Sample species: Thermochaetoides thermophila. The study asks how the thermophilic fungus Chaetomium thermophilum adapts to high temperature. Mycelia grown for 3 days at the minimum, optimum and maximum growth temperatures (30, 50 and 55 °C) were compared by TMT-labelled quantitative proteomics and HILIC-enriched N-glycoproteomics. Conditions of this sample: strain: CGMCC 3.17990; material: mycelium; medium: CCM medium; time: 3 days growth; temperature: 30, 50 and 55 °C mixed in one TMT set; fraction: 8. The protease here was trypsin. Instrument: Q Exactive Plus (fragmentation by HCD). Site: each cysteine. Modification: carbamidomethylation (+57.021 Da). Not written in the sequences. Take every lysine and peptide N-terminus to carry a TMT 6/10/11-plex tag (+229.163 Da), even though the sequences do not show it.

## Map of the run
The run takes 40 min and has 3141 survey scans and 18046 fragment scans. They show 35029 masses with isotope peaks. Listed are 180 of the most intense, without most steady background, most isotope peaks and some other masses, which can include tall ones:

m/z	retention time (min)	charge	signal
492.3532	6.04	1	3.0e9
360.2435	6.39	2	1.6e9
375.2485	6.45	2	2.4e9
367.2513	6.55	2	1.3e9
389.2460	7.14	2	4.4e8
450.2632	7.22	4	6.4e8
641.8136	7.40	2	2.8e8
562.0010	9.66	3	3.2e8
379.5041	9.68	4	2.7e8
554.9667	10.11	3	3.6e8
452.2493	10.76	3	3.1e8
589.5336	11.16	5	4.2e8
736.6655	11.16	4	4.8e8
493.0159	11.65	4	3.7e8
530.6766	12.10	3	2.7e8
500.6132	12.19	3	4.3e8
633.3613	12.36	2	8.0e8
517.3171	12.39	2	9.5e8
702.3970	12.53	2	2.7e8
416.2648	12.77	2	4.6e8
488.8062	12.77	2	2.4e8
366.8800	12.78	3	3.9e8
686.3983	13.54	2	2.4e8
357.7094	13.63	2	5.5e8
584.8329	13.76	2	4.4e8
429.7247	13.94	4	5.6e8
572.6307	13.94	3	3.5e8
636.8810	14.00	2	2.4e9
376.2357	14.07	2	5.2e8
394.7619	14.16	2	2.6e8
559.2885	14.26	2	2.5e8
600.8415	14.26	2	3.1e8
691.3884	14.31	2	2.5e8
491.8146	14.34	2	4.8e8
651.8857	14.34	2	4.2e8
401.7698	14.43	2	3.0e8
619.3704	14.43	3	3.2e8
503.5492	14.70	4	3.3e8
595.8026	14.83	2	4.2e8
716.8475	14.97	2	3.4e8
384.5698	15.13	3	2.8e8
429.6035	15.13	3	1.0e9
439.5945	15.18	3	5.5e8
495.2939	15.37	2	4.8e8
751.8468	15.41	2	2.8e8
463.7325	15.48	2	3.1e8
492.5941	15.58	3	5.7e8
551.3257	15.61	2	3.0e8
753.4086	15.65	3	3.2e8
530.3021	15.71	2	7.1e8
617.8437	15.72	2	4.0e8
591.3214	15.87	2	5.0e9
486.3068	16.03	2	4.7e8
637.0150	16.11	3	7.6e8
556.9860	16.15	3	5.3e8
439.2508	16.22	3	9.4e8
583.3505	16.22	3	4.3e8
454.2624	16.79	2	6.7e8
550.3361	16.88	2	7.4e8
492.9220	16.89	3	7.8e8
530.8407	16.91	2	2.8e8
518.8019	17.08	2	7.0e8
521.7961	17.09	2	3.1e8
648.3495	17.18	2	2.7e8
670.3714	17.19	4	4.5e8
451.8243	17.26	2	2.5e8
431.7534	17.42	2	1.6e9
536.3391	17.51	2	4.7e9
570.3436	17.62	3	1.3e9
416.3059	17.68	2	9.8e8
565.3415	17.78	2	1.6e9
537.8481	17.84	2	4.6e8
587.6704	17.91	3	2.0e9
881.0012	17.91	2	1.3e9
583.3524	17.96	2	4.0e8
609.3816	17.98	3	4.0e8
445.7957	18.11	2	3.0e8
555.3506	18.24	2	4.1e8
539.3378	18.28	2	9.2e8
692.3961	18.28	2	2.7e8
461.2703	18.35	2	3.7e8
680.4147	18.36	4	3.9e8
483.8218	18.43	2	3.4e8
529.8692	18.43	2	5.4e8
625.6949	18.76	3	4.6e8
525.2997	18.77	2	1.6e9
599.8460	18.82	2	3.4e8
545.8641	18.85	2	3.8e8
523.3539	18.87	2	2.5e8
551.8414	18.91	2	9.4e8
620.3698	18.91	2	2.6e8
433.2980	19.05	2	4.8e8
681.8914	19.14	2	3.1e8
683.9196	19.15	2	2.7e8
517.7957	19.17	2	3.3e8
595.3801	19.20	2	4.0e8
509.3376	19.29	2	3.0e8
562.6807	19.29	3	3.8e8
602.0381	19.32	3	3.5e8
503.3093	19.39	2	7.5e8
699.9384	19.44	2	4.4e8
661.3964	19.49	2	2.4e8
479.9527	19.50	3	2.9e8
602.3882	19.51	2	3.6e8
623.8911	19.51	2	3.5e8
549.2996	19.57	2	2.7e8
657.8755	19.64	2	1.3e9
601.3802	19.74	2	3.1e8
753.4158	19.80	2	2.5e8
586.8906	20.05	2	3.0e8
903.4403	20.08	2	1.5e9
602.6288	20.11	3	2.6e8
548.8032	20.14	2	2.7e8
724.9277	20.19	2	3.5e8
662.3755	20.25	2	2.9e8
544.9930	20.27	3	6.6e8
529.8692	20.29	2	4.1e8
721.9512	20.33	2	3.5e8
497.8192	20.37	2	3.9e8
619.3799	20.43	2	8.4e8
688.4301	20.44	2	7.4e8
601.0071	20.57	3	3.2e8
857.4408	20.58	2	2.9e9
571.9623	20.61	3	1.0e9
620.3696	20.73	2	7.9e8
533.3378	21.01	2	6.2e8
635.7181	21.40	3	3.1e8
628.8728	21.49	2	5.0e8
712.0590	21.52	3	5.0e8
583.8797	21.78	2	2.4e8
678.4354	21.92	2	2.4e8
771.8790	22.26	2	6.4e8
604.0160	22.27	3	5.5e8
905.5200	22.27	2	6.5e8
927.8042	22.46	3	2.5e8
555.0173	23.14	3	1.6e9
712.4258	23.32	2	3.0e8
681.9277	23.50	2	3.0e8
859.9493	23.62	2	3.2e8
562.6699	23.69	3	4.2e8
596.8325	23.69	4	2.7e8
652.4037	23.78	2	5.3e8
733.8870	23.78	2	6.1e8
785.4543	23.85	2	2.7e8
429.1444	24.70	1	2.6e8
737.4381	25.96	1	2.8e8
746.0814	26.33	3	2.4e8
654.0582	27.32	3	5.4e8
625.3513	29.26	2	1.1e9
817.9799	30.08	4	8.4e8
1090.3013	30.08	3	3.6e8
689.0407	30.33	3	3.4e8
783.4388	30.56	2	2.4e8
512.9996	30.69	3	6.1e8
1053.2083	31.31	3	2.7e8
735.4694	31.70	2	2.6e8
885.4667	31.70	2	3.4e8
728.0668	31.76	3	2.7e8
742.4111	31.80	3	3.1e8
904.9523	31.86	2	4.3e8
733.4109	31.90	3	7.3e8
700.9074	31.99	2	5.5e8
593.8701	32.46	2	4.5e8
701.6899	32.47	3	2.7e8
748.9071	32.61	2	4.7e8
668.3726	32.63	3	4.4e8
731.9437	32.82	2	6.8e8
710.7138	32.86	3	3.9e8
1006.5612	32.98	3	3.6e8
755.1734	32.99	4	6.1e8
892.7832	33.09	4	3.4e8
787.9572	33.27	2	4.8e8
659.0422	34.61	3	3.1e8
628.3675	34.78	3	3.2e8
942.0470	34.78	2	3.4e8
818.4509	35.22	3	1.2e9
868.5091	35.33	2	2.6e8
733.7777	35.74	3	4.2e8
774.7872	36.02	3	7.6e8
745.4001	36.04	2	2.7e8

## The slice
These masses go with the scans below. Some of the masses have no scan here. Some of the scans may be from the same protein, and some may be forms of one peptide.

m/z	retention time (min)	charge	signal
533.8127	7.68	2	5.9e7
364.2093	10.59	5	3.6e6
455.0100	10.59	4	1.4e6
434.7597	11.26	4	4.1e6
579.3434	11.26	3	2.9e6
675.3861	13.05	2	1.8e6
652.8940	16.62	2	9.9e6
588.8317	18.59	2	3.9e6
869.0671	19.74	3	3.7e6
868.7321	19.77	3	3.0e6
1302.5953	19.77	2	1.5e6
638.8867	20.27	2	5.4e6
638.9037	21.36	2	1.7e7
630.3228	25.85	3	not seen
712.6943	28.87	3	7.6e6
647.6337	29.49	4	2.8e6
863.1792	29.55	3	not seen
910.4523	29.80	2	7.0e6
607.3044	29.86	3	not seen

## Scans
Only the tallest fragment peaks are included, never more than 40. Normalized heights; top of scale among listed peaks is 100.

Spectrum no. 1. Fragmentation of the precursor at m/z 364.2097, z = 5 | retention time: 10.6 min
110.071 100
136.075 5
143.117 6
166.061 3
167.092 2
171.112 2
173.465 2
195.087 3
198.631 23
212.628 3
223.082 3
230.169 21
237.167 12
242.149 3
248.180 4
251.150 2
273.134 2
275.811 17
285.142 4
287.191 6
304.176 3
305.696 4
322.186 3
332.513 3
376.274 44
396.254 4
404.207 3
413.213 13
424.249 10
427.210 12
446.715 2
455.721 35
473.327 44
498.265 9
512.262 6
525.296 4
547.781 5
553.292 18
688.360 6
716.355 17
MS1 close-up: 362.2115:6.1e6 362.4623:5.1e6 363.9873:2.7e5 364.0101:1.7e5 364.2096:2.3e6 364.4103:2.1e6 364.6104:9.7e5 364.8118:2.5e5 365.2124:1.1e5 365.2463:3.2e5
What each peak is:
y1 +K: 376.274
y2 +P: 473.327
y2^2+: 237.167
y3^2+ +H: 305.696
b1 +G: 287.191
b2 +H: 424.249
b2^2+: 212.628
b3 +E: 553.292
b4 +Y: 716.355
b5^2+ +H: 427.210
b5^3+: 285.142
b6^2+ +G: 455.721
b7^2+ +I: 512.262
b8^2+ +A: 547.781
b6-H2O^2+: 446.715
a2: 396.254
a3: 525.296
a4: 688.360
int GI-CO: 143.117
int HG-CO: 167.092
int GI: 171.112
int HG: 195.087
int GIA: 242.149
int IH: 251.150
int AIH: 322.186
Imm-H: 110.071
Imm-Y: 136.075
cleaved tag: 230.169
Plausible peptides:
  GHEYHGIAIHPK (confident, 99%)
Source protein: Major facilitator superfamily (MFS) profile domain-containing protein (CTHT_0003630, G0RZN8, Chaetomium thermophilum)

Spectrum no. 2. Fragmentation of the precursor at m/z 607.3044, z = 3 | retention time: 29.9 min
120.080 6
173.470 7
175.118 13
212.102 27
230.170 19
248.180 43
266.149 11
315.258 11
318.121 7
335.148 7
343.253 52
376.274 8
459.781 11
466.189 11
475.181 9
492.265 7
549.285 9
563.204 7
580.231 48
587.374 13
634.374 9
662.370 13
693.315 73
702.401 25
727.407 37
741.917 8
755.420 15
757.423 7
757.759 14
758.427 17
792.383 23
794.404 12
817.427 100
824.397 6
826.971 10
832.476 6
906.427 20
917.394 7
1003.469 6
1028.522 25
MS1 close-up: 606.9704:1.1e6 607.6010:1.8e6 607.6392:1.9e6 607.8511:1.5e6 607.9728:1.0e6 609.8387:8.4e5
What each peak is:
y1 +R: 175.118
y2 +C: 335.148
y3 +M: 466.189
y4 +N: 580.231
y5 +L: 693.315
y6 +V: 792.383
y7 +N: 906.427
y8 +P: 1003.469
b1 +I: 343.253
b3 +PF: 587.374
b4 +D: 702.401
b5 +D: 817.427
b7 +PN: 1028.522
y2-NH3: 318.121
y4-NH3: 563.204
a1: 315.258
int PN: 212.102
int PFDD: 475.181
Imm-F: 120.080
cleaved tag: 230.170
Plausible peptides:
  IPFDDPNVLNMCR (confident, 99%)
Source protein: Putative inorganic phosphate transporter protein (CTHT_0007540, G0RYQ7, Chaetomium thermophilum)

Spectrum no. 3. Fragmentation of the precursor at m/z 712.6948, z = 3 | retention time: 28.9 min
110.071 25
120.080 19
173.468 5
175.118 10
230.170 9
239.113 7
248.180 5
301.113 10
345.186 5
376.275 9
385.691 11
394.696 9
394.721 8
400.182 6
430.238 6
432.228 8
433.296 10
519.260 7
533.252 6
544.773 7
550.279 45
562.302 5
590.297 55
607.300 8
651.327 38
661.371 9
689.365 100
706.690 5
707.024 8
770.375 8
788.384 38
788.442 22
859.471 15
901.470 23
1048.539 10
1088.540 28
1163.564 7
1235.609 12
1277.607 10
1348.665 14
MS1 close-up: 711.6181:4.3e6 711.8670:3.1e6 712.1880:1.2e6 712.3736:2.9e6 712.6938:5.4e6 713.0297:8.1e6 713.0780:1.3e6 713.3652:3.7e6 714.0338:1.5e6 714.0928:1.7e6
What each peak is:
y1 +R: 175.118
y4 +PFM: 550.279
y5 +T: 651.327
y6 +H: 788.384
y6^2+: 394.696
y7 +L: 901.470
y8 +F: 1048.539
y9 +D: 1163.564
y10 +N: 1277.607
y16^3+: 607.300
b2 +SD: 432.228
b3 +S: 519.260
b4 +A: 590.297
b5 +V: 689.365
b7 +VA: 859.471
b9 +ND: 1088.540
b10 +F: 1235.609
y4-NH3: 533.252
y6-H2O: 770.375
y6-H2O^2+: 385.691
a4: 562.302
a5: 661.371
prec-H2O^3+: 706.690
prec-NH3^3+: 707.024
int HT: 239.113
int AND: 301.113
int VAND: 400.182
Imm-H: 110.071
Imm-F: 120.080
cleaved tag: 230.170
Plausible peptides:
  SDSAVVANDFLHTPFMR (confident, 99%)
Source protein: Mitochondrial 2-oxoglutarate/malate carrier protein (CTHT_0042630, G0SAK7, Chaetomium thermophilum)

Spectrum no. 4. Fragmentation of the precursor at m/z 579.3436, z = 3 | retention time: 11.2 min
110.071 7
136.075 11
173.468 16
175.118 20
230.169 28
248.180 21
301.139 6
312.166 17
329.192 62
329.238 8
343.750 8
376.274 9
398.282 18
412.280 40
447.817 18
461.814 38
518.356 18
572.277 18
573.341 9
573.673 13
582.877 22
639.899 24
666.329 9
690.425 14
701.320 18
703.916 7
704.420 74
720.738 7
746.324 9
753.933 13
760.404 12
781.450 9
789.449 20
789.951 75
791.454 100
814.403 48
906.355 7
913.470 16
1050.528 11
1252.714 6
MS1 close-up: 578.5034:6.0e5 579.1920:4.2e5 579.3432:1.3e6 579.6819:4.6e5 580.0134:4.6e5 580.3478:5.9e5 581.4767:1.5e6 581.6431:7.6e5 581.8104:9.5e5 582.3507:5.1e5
What each peak is:
y1 +R: 175.118
y3 +PG: 329.192
y5 +NE: 572.277
y6 +E: 701.320
y7 +L: 814.403
y8 +V: 913.470
y9 +H: 1050.528
b1 +V: 329.238
b2^2+ +K: 343.750
b3^2+ +H: 412.280
b4^2+ +V: 461.814
b5^2+ +L: 518.356
b6^2+ +E: 582.877
b7^2+ +N: 639.899
b8^2+ +E: 704.420
b10^2+ +PG: 781.450
y3-NH3: 312.166
prec-H2O^3+: 573.341
prec-NH3^3+: 573.673
Imm-H: 110.071
cleaved tag: 230.169
Plausible peptides:
  VKHVLENEPGR (confident, 99%)
Source protein: Pyruvate dehydrogenase complex protein X component, mitochondrial (CTHT_0025050, G0S5Q0, Chaetomium thermophilum)

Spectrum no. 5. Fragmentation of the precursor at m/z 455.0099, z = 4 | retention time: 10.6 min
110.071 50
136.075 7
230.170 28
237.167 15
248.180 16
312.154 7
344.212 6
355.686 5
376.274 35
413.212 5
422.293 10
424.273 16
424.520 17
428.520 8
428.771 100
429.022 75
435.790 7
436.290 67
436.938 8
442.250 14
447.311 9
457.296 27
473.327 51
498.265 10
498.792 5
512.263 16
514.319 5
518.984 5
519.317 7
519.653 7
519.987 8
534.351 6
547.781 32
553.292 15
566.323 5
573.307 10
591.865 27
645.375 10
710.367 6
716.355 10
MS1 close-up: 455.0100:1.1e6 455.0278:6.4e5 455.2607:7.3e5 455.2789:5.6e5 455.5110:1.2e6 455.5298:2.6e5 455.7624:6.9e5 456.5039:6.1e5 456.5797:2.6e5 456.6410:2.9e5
The same neutral mass as scan 1, in a different charge state and at about the same time. Recurring here: scan 1's b3, b4, b7^2+, b8^2+, y1, y2 and y2^2+.
What each peak is:
y1 +K: 376.274
y2 +P: 473.327
y2^2+: 237.167
b3 +GHE: 553.292
b4 +Y: 716.355
b7^2+ +HGI: 512.263
b8^2+ +A: 547.781
Imm-H: 110.071
Imm-Y: 136.075
cleaved tag: 230.170
Plausible peptides:
  GHEYHGIAIHPK (confident, 99%)
Source protein: Major facilitator superfamily (MFS) profile domain-containing protein (CTHT_0003630, G0RZN8, Chaetomium thermophilum)

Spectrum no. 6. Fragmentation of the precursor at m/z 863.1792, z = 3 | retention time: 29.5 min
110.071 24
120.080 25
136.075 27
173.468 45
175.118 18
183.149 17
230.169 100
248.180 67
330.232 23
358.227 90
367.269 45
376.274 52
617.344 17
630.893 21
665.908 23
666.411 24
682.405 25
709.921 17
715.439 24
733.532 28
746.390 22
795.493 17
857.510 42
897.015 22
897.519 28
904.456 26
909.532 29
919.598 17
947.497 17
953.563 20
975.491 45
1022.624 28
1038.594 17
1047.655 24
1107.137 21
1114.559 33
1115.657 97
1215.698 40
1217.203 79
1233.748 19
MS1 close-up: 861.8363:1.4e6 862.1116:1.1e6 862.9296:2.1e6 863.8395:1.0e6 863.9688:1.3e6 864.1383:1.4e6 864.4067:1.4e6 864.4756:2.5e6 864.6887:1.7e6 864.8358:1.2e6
What each peak is:
y1 +K: 376.274
y2 +K: 733.532
y2^2+: 367.269
y4 +AD: 919.598
y5 +Q: 1047.655
y7 +SV: 1233.748
y9^2+ +GQ: 709.921
y13^2+: 897.015
y14^2+ +L: 953.563
y18^2+: 1115.657
b1 +Q: 358.227
b5: 682.405
b6 +L: 795.493
b8 +GG: 909.532
b9 +L: 1022.624
y18-NH3^2+: 1107.137
a1: 330.232
prec-NH3^3+: 857.510
Imm-F: 120.080
cleaved tag: 230.169
y13^2+ iso1: 897.519
Plausible peptides:
  QPGGLLGGLFGQSVQADKK (confident, 99%)
Source protein: Putative inorganic phosphate transporter protein (CTHT_0007540, G0RYQ7, Chaetomium thermophilum)

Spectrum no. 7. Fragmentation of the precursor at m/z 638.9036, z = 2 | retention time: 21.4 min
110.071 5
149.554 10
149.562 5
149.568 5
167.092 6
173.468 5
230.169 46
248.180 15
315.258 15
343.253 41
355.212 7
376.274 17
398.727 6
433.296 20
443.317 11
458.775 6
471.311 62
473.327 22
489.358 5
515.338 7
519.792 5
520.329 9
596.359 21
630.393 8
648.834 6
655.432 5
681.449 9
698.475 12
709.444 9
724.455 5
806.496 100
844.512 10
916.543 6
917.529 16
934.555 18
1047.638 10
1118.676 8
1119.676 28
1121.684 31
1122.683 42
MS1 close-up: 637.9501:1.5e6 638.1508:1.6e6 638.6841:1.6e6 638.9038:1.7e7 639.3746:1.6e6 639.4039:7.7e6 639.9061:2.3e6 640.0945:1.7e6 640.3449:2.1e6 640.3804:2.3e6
What each peak is:
y1 +K: 376.274
y2 +G: 433.296
y3 +Y: 596.359
y4 +L: 709.444
y5 +P: 806.496
y6 +Q: 934.555
b1 +L: 343.253
b2 +Q: 471.311
b4 +PL: 681.449
b5 +Y: 844.512
y6-NH3: 917.529
a1: 315.258
a2: 443.317
prec-NH3^2+: 630.393
cleaved tag: 230.169
Plausible peptides:
  LQPLYGK (confident, 99%)
Source protein: Vacuolar protein sorting/targeting protein 10 (CTHT_0009300, G0S0A2, Chaetomium thermophilum)

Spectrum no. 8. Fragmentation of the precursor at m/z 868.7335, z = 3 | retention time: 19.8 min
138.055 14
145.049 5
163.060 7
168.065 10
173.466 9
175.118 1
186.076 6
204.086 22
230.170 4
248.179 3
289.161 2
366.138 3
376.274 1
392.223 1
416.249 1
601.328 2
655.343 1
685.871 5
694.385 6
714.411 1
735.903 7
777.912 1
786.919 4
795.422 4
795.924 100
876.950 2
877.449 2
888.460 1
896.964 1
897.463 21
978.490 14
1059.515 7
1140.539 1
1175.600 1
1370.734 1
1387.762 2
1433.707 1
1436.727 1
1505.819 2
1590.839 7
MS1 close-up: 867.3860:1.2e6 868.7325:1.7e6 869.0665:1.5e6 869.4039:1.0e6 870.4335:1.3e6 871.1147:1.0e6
What each peak is:
y1 +R: 175.118
y3 +GG: 289.161
b1 +W: 416.249
b3 +NA: 601.328
b4 +L: 714.411
ox HexNAc fragment: 138.055
ox HexNAc-2H2O: 168.065
ox HexNAc-H2O: 186.076
ox HexNAc: 204.086
ox HexHexNAc: 366.138
Y0^2+: 694.385
Y1^2+: 795.924
Y2^2+: 897.463
Y3^2+: 978.490
Y4^2+: 1059.515
Y5^2+: 1140.539
Y0: 1387.762
Y1: 1590.839
cleaved tag: 230.170
Plausible peptides:
  WNALN[Glycan:HexNAc2Hex5]ATVGGR (fairly confident, 90%)
Source protein: FAD-binding PCMH-type domain-containing protein (CTHT_0000580, G0RYU2, Chaetomium thermophilum)

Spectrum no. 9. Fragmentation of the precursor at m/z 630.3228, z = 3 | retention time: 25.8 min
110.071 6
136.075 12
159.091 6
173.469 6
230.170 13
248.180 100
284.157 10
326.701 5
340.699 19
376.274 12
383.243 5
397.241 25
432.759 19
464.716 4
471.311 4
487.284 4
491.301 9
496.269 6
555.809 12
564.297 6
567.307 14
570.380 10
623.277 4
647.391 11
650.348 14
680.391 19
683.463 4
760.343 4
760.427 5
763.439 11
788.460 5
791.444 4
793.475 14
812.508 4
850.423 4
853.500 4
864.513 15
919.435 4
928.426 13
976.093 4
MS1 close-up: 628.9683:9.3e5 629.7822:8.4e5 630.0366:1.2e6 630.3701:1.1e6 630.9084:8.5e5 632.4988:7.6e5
What each peak is:
y5: 623.277
y6 +H: 760.343
y8 +PA: 928.426
y8^2+: 464.716
b2 +WA: 487.284
b3 +Y: 650.348
b4 +L: 763.439
Imm-H: 110.071
Imm-Y: 136.075
Imm-W: 159.091
cleaved tag: 230.170
Plausible peptides:
  WAYLPTPAHDEFGR (fairly confident, 90%)
Source protein: Vacuolar protein sorting/targeting protein 10 (CTHT_0009300, G0S0A2, Chaetomium thermophilum)

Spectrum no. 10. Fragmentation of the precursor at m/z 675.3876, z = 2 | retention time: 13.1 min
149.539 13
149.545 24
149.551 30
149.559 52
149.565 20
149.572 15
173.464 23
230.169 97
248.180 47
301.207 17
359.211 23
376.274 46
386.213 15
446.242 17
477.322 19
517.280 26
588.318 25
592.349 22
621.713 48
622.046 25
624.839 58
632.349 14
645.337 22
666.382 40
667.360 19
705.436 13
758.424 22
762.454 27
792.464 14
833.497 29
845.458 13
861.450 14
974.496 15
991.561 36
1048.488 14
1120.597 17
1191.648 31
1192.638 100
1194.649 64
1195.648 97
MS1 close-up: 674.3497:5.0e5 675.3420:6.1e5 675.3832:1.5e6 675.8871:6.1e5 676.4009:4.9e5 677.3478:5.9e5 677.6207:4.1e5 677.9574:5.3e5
What each peak is:
y1 +K: 376.274
y3 +SE: 592.349
y4 +L: 705.436
y5 +G: 762.454
y6 +A: 833.497
y8 +SA: 991.561
b1 +E: 359.211
b2 +S: 446.242
b3 +A: 517.280
b4 +A: 588.318
b5 +G: 645.337
b6 +L: 758.424
b7 +S: 845.458
b8 +E: 974.496
prec-H2O^2+: 666.382
cleaved tag: 230.169
Plausible peptides:
  ESAAGLSEK (confident, 99%)
Source protein: Major facilitator superfamily (MFS) profile domain-containing protein (CTHT_0003630, G0RZN8, Chaetomium thermophilum)

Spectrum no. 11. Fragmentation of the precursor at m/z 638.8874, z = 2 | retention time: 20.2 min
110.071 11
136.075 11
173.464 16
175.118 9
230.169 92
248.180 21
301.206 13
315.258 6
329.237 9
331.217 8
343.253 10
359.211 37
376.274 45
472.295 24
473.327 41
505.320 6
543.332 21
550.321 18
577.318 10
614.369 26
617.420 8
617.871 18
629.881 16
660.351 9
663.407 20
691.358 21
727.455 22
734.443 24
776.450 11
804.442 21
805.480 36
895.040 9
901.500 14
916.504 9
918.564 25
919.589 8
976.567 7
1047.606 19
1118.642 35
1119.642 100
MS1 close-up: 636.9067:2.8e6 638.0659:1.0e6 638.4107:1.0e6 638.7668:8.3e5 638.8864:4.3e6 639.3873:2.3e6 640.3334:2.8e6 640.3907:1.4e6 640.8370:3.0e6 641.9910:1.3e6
What each peak is:
y1 +K: 376.274
y2 +P: 473.327
y6: 976.567
b1 +A: 301.206
b3 +FE: 577.318
b4 +N: 691.358
b5 +I: 804.442
b6 +P: 901.500
a5: 776.450
prec-H2O^2+: 629.881
cleaved tag: 230.169
Plausible peptides:
  AFENIPK (confident, 98%)
Source protein: Vacuolar protein sorting/targeting protein 10 (CTHT_0009300, G0S0A2, Chaetomium thermophilum)

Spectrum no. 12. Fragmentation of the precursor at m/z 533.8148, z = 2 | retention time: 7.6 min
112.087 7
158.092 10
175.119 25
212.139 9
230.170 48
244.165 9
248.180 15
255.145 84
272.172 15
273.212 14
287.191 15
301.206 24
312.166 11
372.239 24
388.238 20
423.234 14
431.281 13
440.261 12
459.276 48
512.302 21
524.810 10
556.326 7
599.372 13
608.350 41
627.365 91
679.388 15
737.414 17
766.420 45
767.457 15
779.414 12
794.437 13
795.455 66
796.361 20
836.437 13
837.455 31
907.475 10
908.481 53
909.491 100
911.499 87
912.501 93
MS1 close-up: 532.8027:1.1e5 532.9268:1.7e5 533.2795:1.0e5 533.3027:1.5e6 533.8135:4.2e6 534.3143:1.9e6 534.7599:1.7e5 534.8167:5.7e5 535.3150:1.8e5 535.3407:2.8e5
What each peak is:
y1 +R: 175.119
y2 +P: 272.172
y4 +PA: 440.261
y6 +PA: 608.350
y7 +A: 679.388
y8 +S: 766.420
b1 +A: 301.206
b2 +S: 388.238
b3 +A: 459.276
b4 +P: 556.326
b5 +A: 627.365
b7 +PA: 795.455
y1-NH3: 158.092
y2-NH3: 255.145
y4-NH3: 423.234
a1: 273.212
a3: 431.281
a5: 599.372
a7: 767.457
prec-H2O^2+: 524.810
Imm-R-NH3: 112.087
cleaved tag: 230.170
Plausible peptides:
  ASAPAPAPR (confident, 99%)
Source protein: Pyruvate dehydrogenase complex protein X component, mitochondrial (CTHT_0025050, G0S5Q0, Chaetomium thermophilum)

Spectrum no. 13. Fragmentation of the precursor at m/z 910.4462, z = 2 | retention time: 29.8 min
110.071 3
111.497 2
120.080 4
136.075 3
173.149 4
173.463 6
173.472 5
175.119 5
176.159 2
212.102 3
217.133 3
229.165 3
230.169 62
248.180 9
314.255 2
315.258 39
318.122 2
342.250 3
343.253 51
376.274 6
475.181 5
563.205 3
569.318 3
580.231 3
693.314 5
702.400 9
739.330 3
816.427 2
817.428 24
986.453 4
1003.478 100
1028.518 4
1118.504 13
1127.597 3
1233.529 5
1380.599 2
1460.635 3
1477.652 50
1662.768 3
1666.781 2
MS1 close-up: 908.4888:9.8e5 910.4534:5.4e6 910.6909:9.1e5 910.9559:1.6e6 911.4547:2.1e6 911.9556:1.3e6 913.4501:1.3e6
The same neutral mass as scan 2, in a different charge state and at about the same time. Recurring here: scan 2's b1, b4, b5, b7, y1, y4, y5 and y8.
What each peak is:
y1 +R: 175.119
y4 +NMC: 580.231
y5 +L: 693.314
y8 +PNV: 1003.478
y9 +D: 1118.504
y10 +D: 1233.529
y11 +F: 1380.599
y12 +P: 1477.652
y12^2+: 739.330
b1 +I: 343.253
b4 +PFD: 702.400
b5 +D: 817.428
b7 +PN: 1028.518
b8 +V: 1127.597
y2-NH3: 318.122
y4-NH3: 563.205
y8-NH3: 986.453
y12-NH3: 1460.635
a1: 315.258
int PN: 212.102
int PFDD: 475.181
Imm-F: 120.080
cleaved tag: 230.169
Plausible peptides:
  IPFDDPNVLNMCR (fairly confident, 90%)
Source protein: Putative inorganic phosphate transporter protein (CTHT_0007540, G0RYQ7, Chaetomium thermophilum)

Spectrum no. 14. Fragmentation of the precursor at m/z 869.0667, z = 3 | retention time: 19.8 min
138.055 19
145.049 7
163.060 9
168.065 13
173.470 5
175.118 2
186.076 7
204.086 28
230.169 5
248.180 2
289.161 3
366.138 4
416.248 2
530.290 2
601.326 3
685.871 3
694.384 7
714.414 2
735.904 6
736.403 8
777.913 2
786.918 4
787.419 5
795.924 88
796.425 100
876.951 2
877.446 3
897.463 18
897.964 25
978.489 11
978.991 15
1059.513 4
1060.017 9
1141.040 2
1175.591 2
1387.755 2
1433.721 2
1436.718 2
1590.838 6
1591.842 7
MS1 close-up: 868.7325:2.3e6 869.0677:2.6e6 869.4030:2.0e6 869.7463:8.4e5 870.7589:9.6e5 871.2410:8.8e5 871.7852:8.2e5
What each peak is:
y1 +R: 175.118
y3 +GG: 289.161
b1 +W: 416.248
b2 +N: 530.290
b3 +A: 601.326
b4 +L: 714.414
ox HexNAc fragment: 138.055
ox HexNAc-2H2O: 168.065
ox HexNAc-H2O: 186.076
ox HexNAc: 204.086
ox HexHexNAc: 366.138
Y0^2+: 694.384
Y1^2+: 795.924
Y2^2+: 897.463
Y3^2+: 978.489
Y4^2+: 1059.513
Y0: 1387.755
Y1: 1590.838
cleaved tag: 230.169
Y1^2+ iso1: 796.425
Y2^2+ iso1: 897.964
Y3^2+ iso1: 978.991
Y4^2+ iso1: 1060.017
Y1 iso1: 1591.842
Plausible peptides:
  WNALN[Glycan:HexNAc2Hex5]ATVGGR picked at isotope +1 (fairly confident, 90%)
Source protein: FAD-binding PCMH-type domain-containing protein (CTHT_0000580, G0RYU2, Chaetomium thermophilum)

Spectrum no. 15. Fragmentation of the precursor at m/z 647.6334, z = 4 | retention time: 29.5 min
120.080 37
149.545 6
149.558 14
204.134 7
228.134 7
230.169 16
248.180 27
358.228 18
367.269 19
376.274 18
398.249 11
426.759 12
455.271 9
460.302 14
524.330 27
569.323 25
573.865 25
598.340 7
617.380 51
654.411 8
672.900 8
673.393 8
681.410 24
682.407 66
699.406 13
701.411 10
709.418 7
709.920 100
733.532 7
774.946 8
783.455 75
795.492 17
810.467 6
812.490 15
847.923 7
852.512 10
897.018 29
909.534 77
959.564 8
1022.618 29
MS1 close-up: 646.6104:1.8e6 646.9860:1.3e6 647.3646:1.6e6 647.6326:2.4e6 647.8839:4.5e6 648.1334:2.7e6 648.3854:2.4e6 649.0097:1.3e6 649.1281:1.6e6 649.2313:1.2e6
Same neutral mass as scan 6, at another charge and at about the same time. Recurring here: scan 6's b6, b8, b9, y1, y2, y2^2+, y9^2+ and y13^2+.
What each peak is:
y1 +K: 376.274
y2 +K: 733.532
y2^2+: 367.269
y4^2+ +AD: 460.302
y5^2+ +Q: 524.330
y6^2+ +V: 573.865
y7^2+ +S: 617.380
y8^2+ +Q: 681.410
y9^2+ +G: 709.920
y10^2+ +F: 783.455
y13^2+ +GGL: 897.018
b1 +Q: 358.228
b4 +PGG: 569.323
b5 +L: 682.407
b6 +L: 795.492
b7 +G: 852.512
b8 +G: 909.534
b9 +L: 1022.618
y8-NH3^2+: 672.900
y9-NH3^2+: 701.411
y10-NH3^2+: 774.946
a5: 654.411
int VQ: 228.134
Imm-F: 120.080
cleaved tag: 230.169
Plausible peptides:
  QPGGLLGGLFGQSVQADKK (confident, 99%)
Source protein: Putative inorganic phosphate transporter protein (CTHT_0007540, G0RYQ7, Chaetomium thermophilum)

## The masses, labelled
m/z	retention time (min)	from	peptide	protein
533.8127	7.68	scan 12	ASAPAPAPR	CTHT_0025050
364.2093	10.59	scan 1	GHEYHGIAIHPK	Major facilitator superfamily (MFS) profile domain-containing protein (G0RZN8)
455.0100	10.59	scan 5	GHEYHGIAIHPK	Major facilitator superfamily (MFS) profile domain-containing protein (G0RZN8)
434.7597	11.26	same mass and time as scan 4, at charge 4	VKHVLENEPGR	CTHT_0025050
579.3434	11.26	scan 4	VKHVLENEPGR	CTHT_0025050
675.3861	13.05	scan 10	ESAAGLSEK	Major facilitator superfamily (MFS) profile domain-containing protein (G0RZN8)
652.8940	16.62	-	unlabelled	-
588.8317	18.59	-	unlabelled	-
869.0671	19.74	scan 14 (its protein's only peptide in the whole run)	WNALN[Glycan:HexNAc2Hex5]ATVGGR picked at isotope +1	FAD-binding PCMH-type domain-containing protein (G0RYU2) (rests on one peptide)
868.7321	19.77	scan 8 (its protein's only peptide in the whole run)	WNALN[Glycan:HexNAc2Hex5]ATVGGR	FAD-binding PCMH-type domain-containing protein (G0RYU2) (rests on one peptide)
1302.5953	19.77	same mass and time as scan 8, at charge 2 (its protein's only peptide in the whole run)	WNALN[Glycan:HexNAc2Hex5]ATVGGR	FAD-binding PCMH-type domain-containing protein (G0RYU2) (rests on one peptide)
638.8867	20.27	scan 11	AFENIPK	Vacuolar protein sorting/targeting protein 10 (G0S0A2)
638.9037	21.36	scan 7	LQPLYGK	Vacuolar protein sorting/targeting protein 10 (G0S0A2)
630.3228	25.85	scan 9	WAYLPTPAHDEFGR	Vacuolar protein sorting/targeting protein 10 (G0S0A2)
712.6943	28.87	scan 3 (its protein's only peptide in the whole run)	SDSAVVANDFLHTPFMR	Mitochondrial 2-oxoglutarate/malate carrier protein (G0SAK7) (rests on one peptide)
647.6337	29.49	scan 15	QPGGLLGGLFGQSVQADKK	Putative inorganic phosphate transporter protein (G0RYQ7)
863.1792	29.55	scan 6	QPGGLLGGLFGQSVQADKK	Putative inorganic phosphate transporter protein (G0RYQ7)
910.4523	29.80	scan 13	IPFDDPNVLNMCR	Putative inorganic phosphate transporter protein (G0RYQ7)
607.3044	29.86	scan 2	IPFDDPNVLNMCR	Putative inorganic phosphate transporter protein (G0RYQ7)

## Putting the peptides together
- Scans 1, 5 and 10: 2 peptides of Major facilitator superfamily (MFS) profile domain-containing protein (CTHT_0003630, G0RZN8, Chaetomium thermophilum). These scans cover residues 566-577 and 700-708 of its 711 residues.
- Scans 2, 6, 13 and 15: 2 peptides of Putative inorganic phosphate transporter protein (CTHT_0007540, G0RYQ7, Chaetomium thermophilum). These scans cover residues 23-35 and 157-175 of its 191 residues.
- Scans 4 and 12: 2 peptides of Pyruvate dehydrogenase complex protein X component, mitochondrial (CTHT_0025050, G0S5Q0, Chaetomium thermophilum). These scans cover residues 257-265 and 429-439 of its 442 residues.
- Scans 7, 9 and 11: 3 peptides of Vacuolar protein sorting/targeting protein 10 (CTHT_0009300, G0S0A2, Chaetomium thermophilum). These scans cover residues 35-41, 1063-1076 and 1285-1291 of its 1528 residues.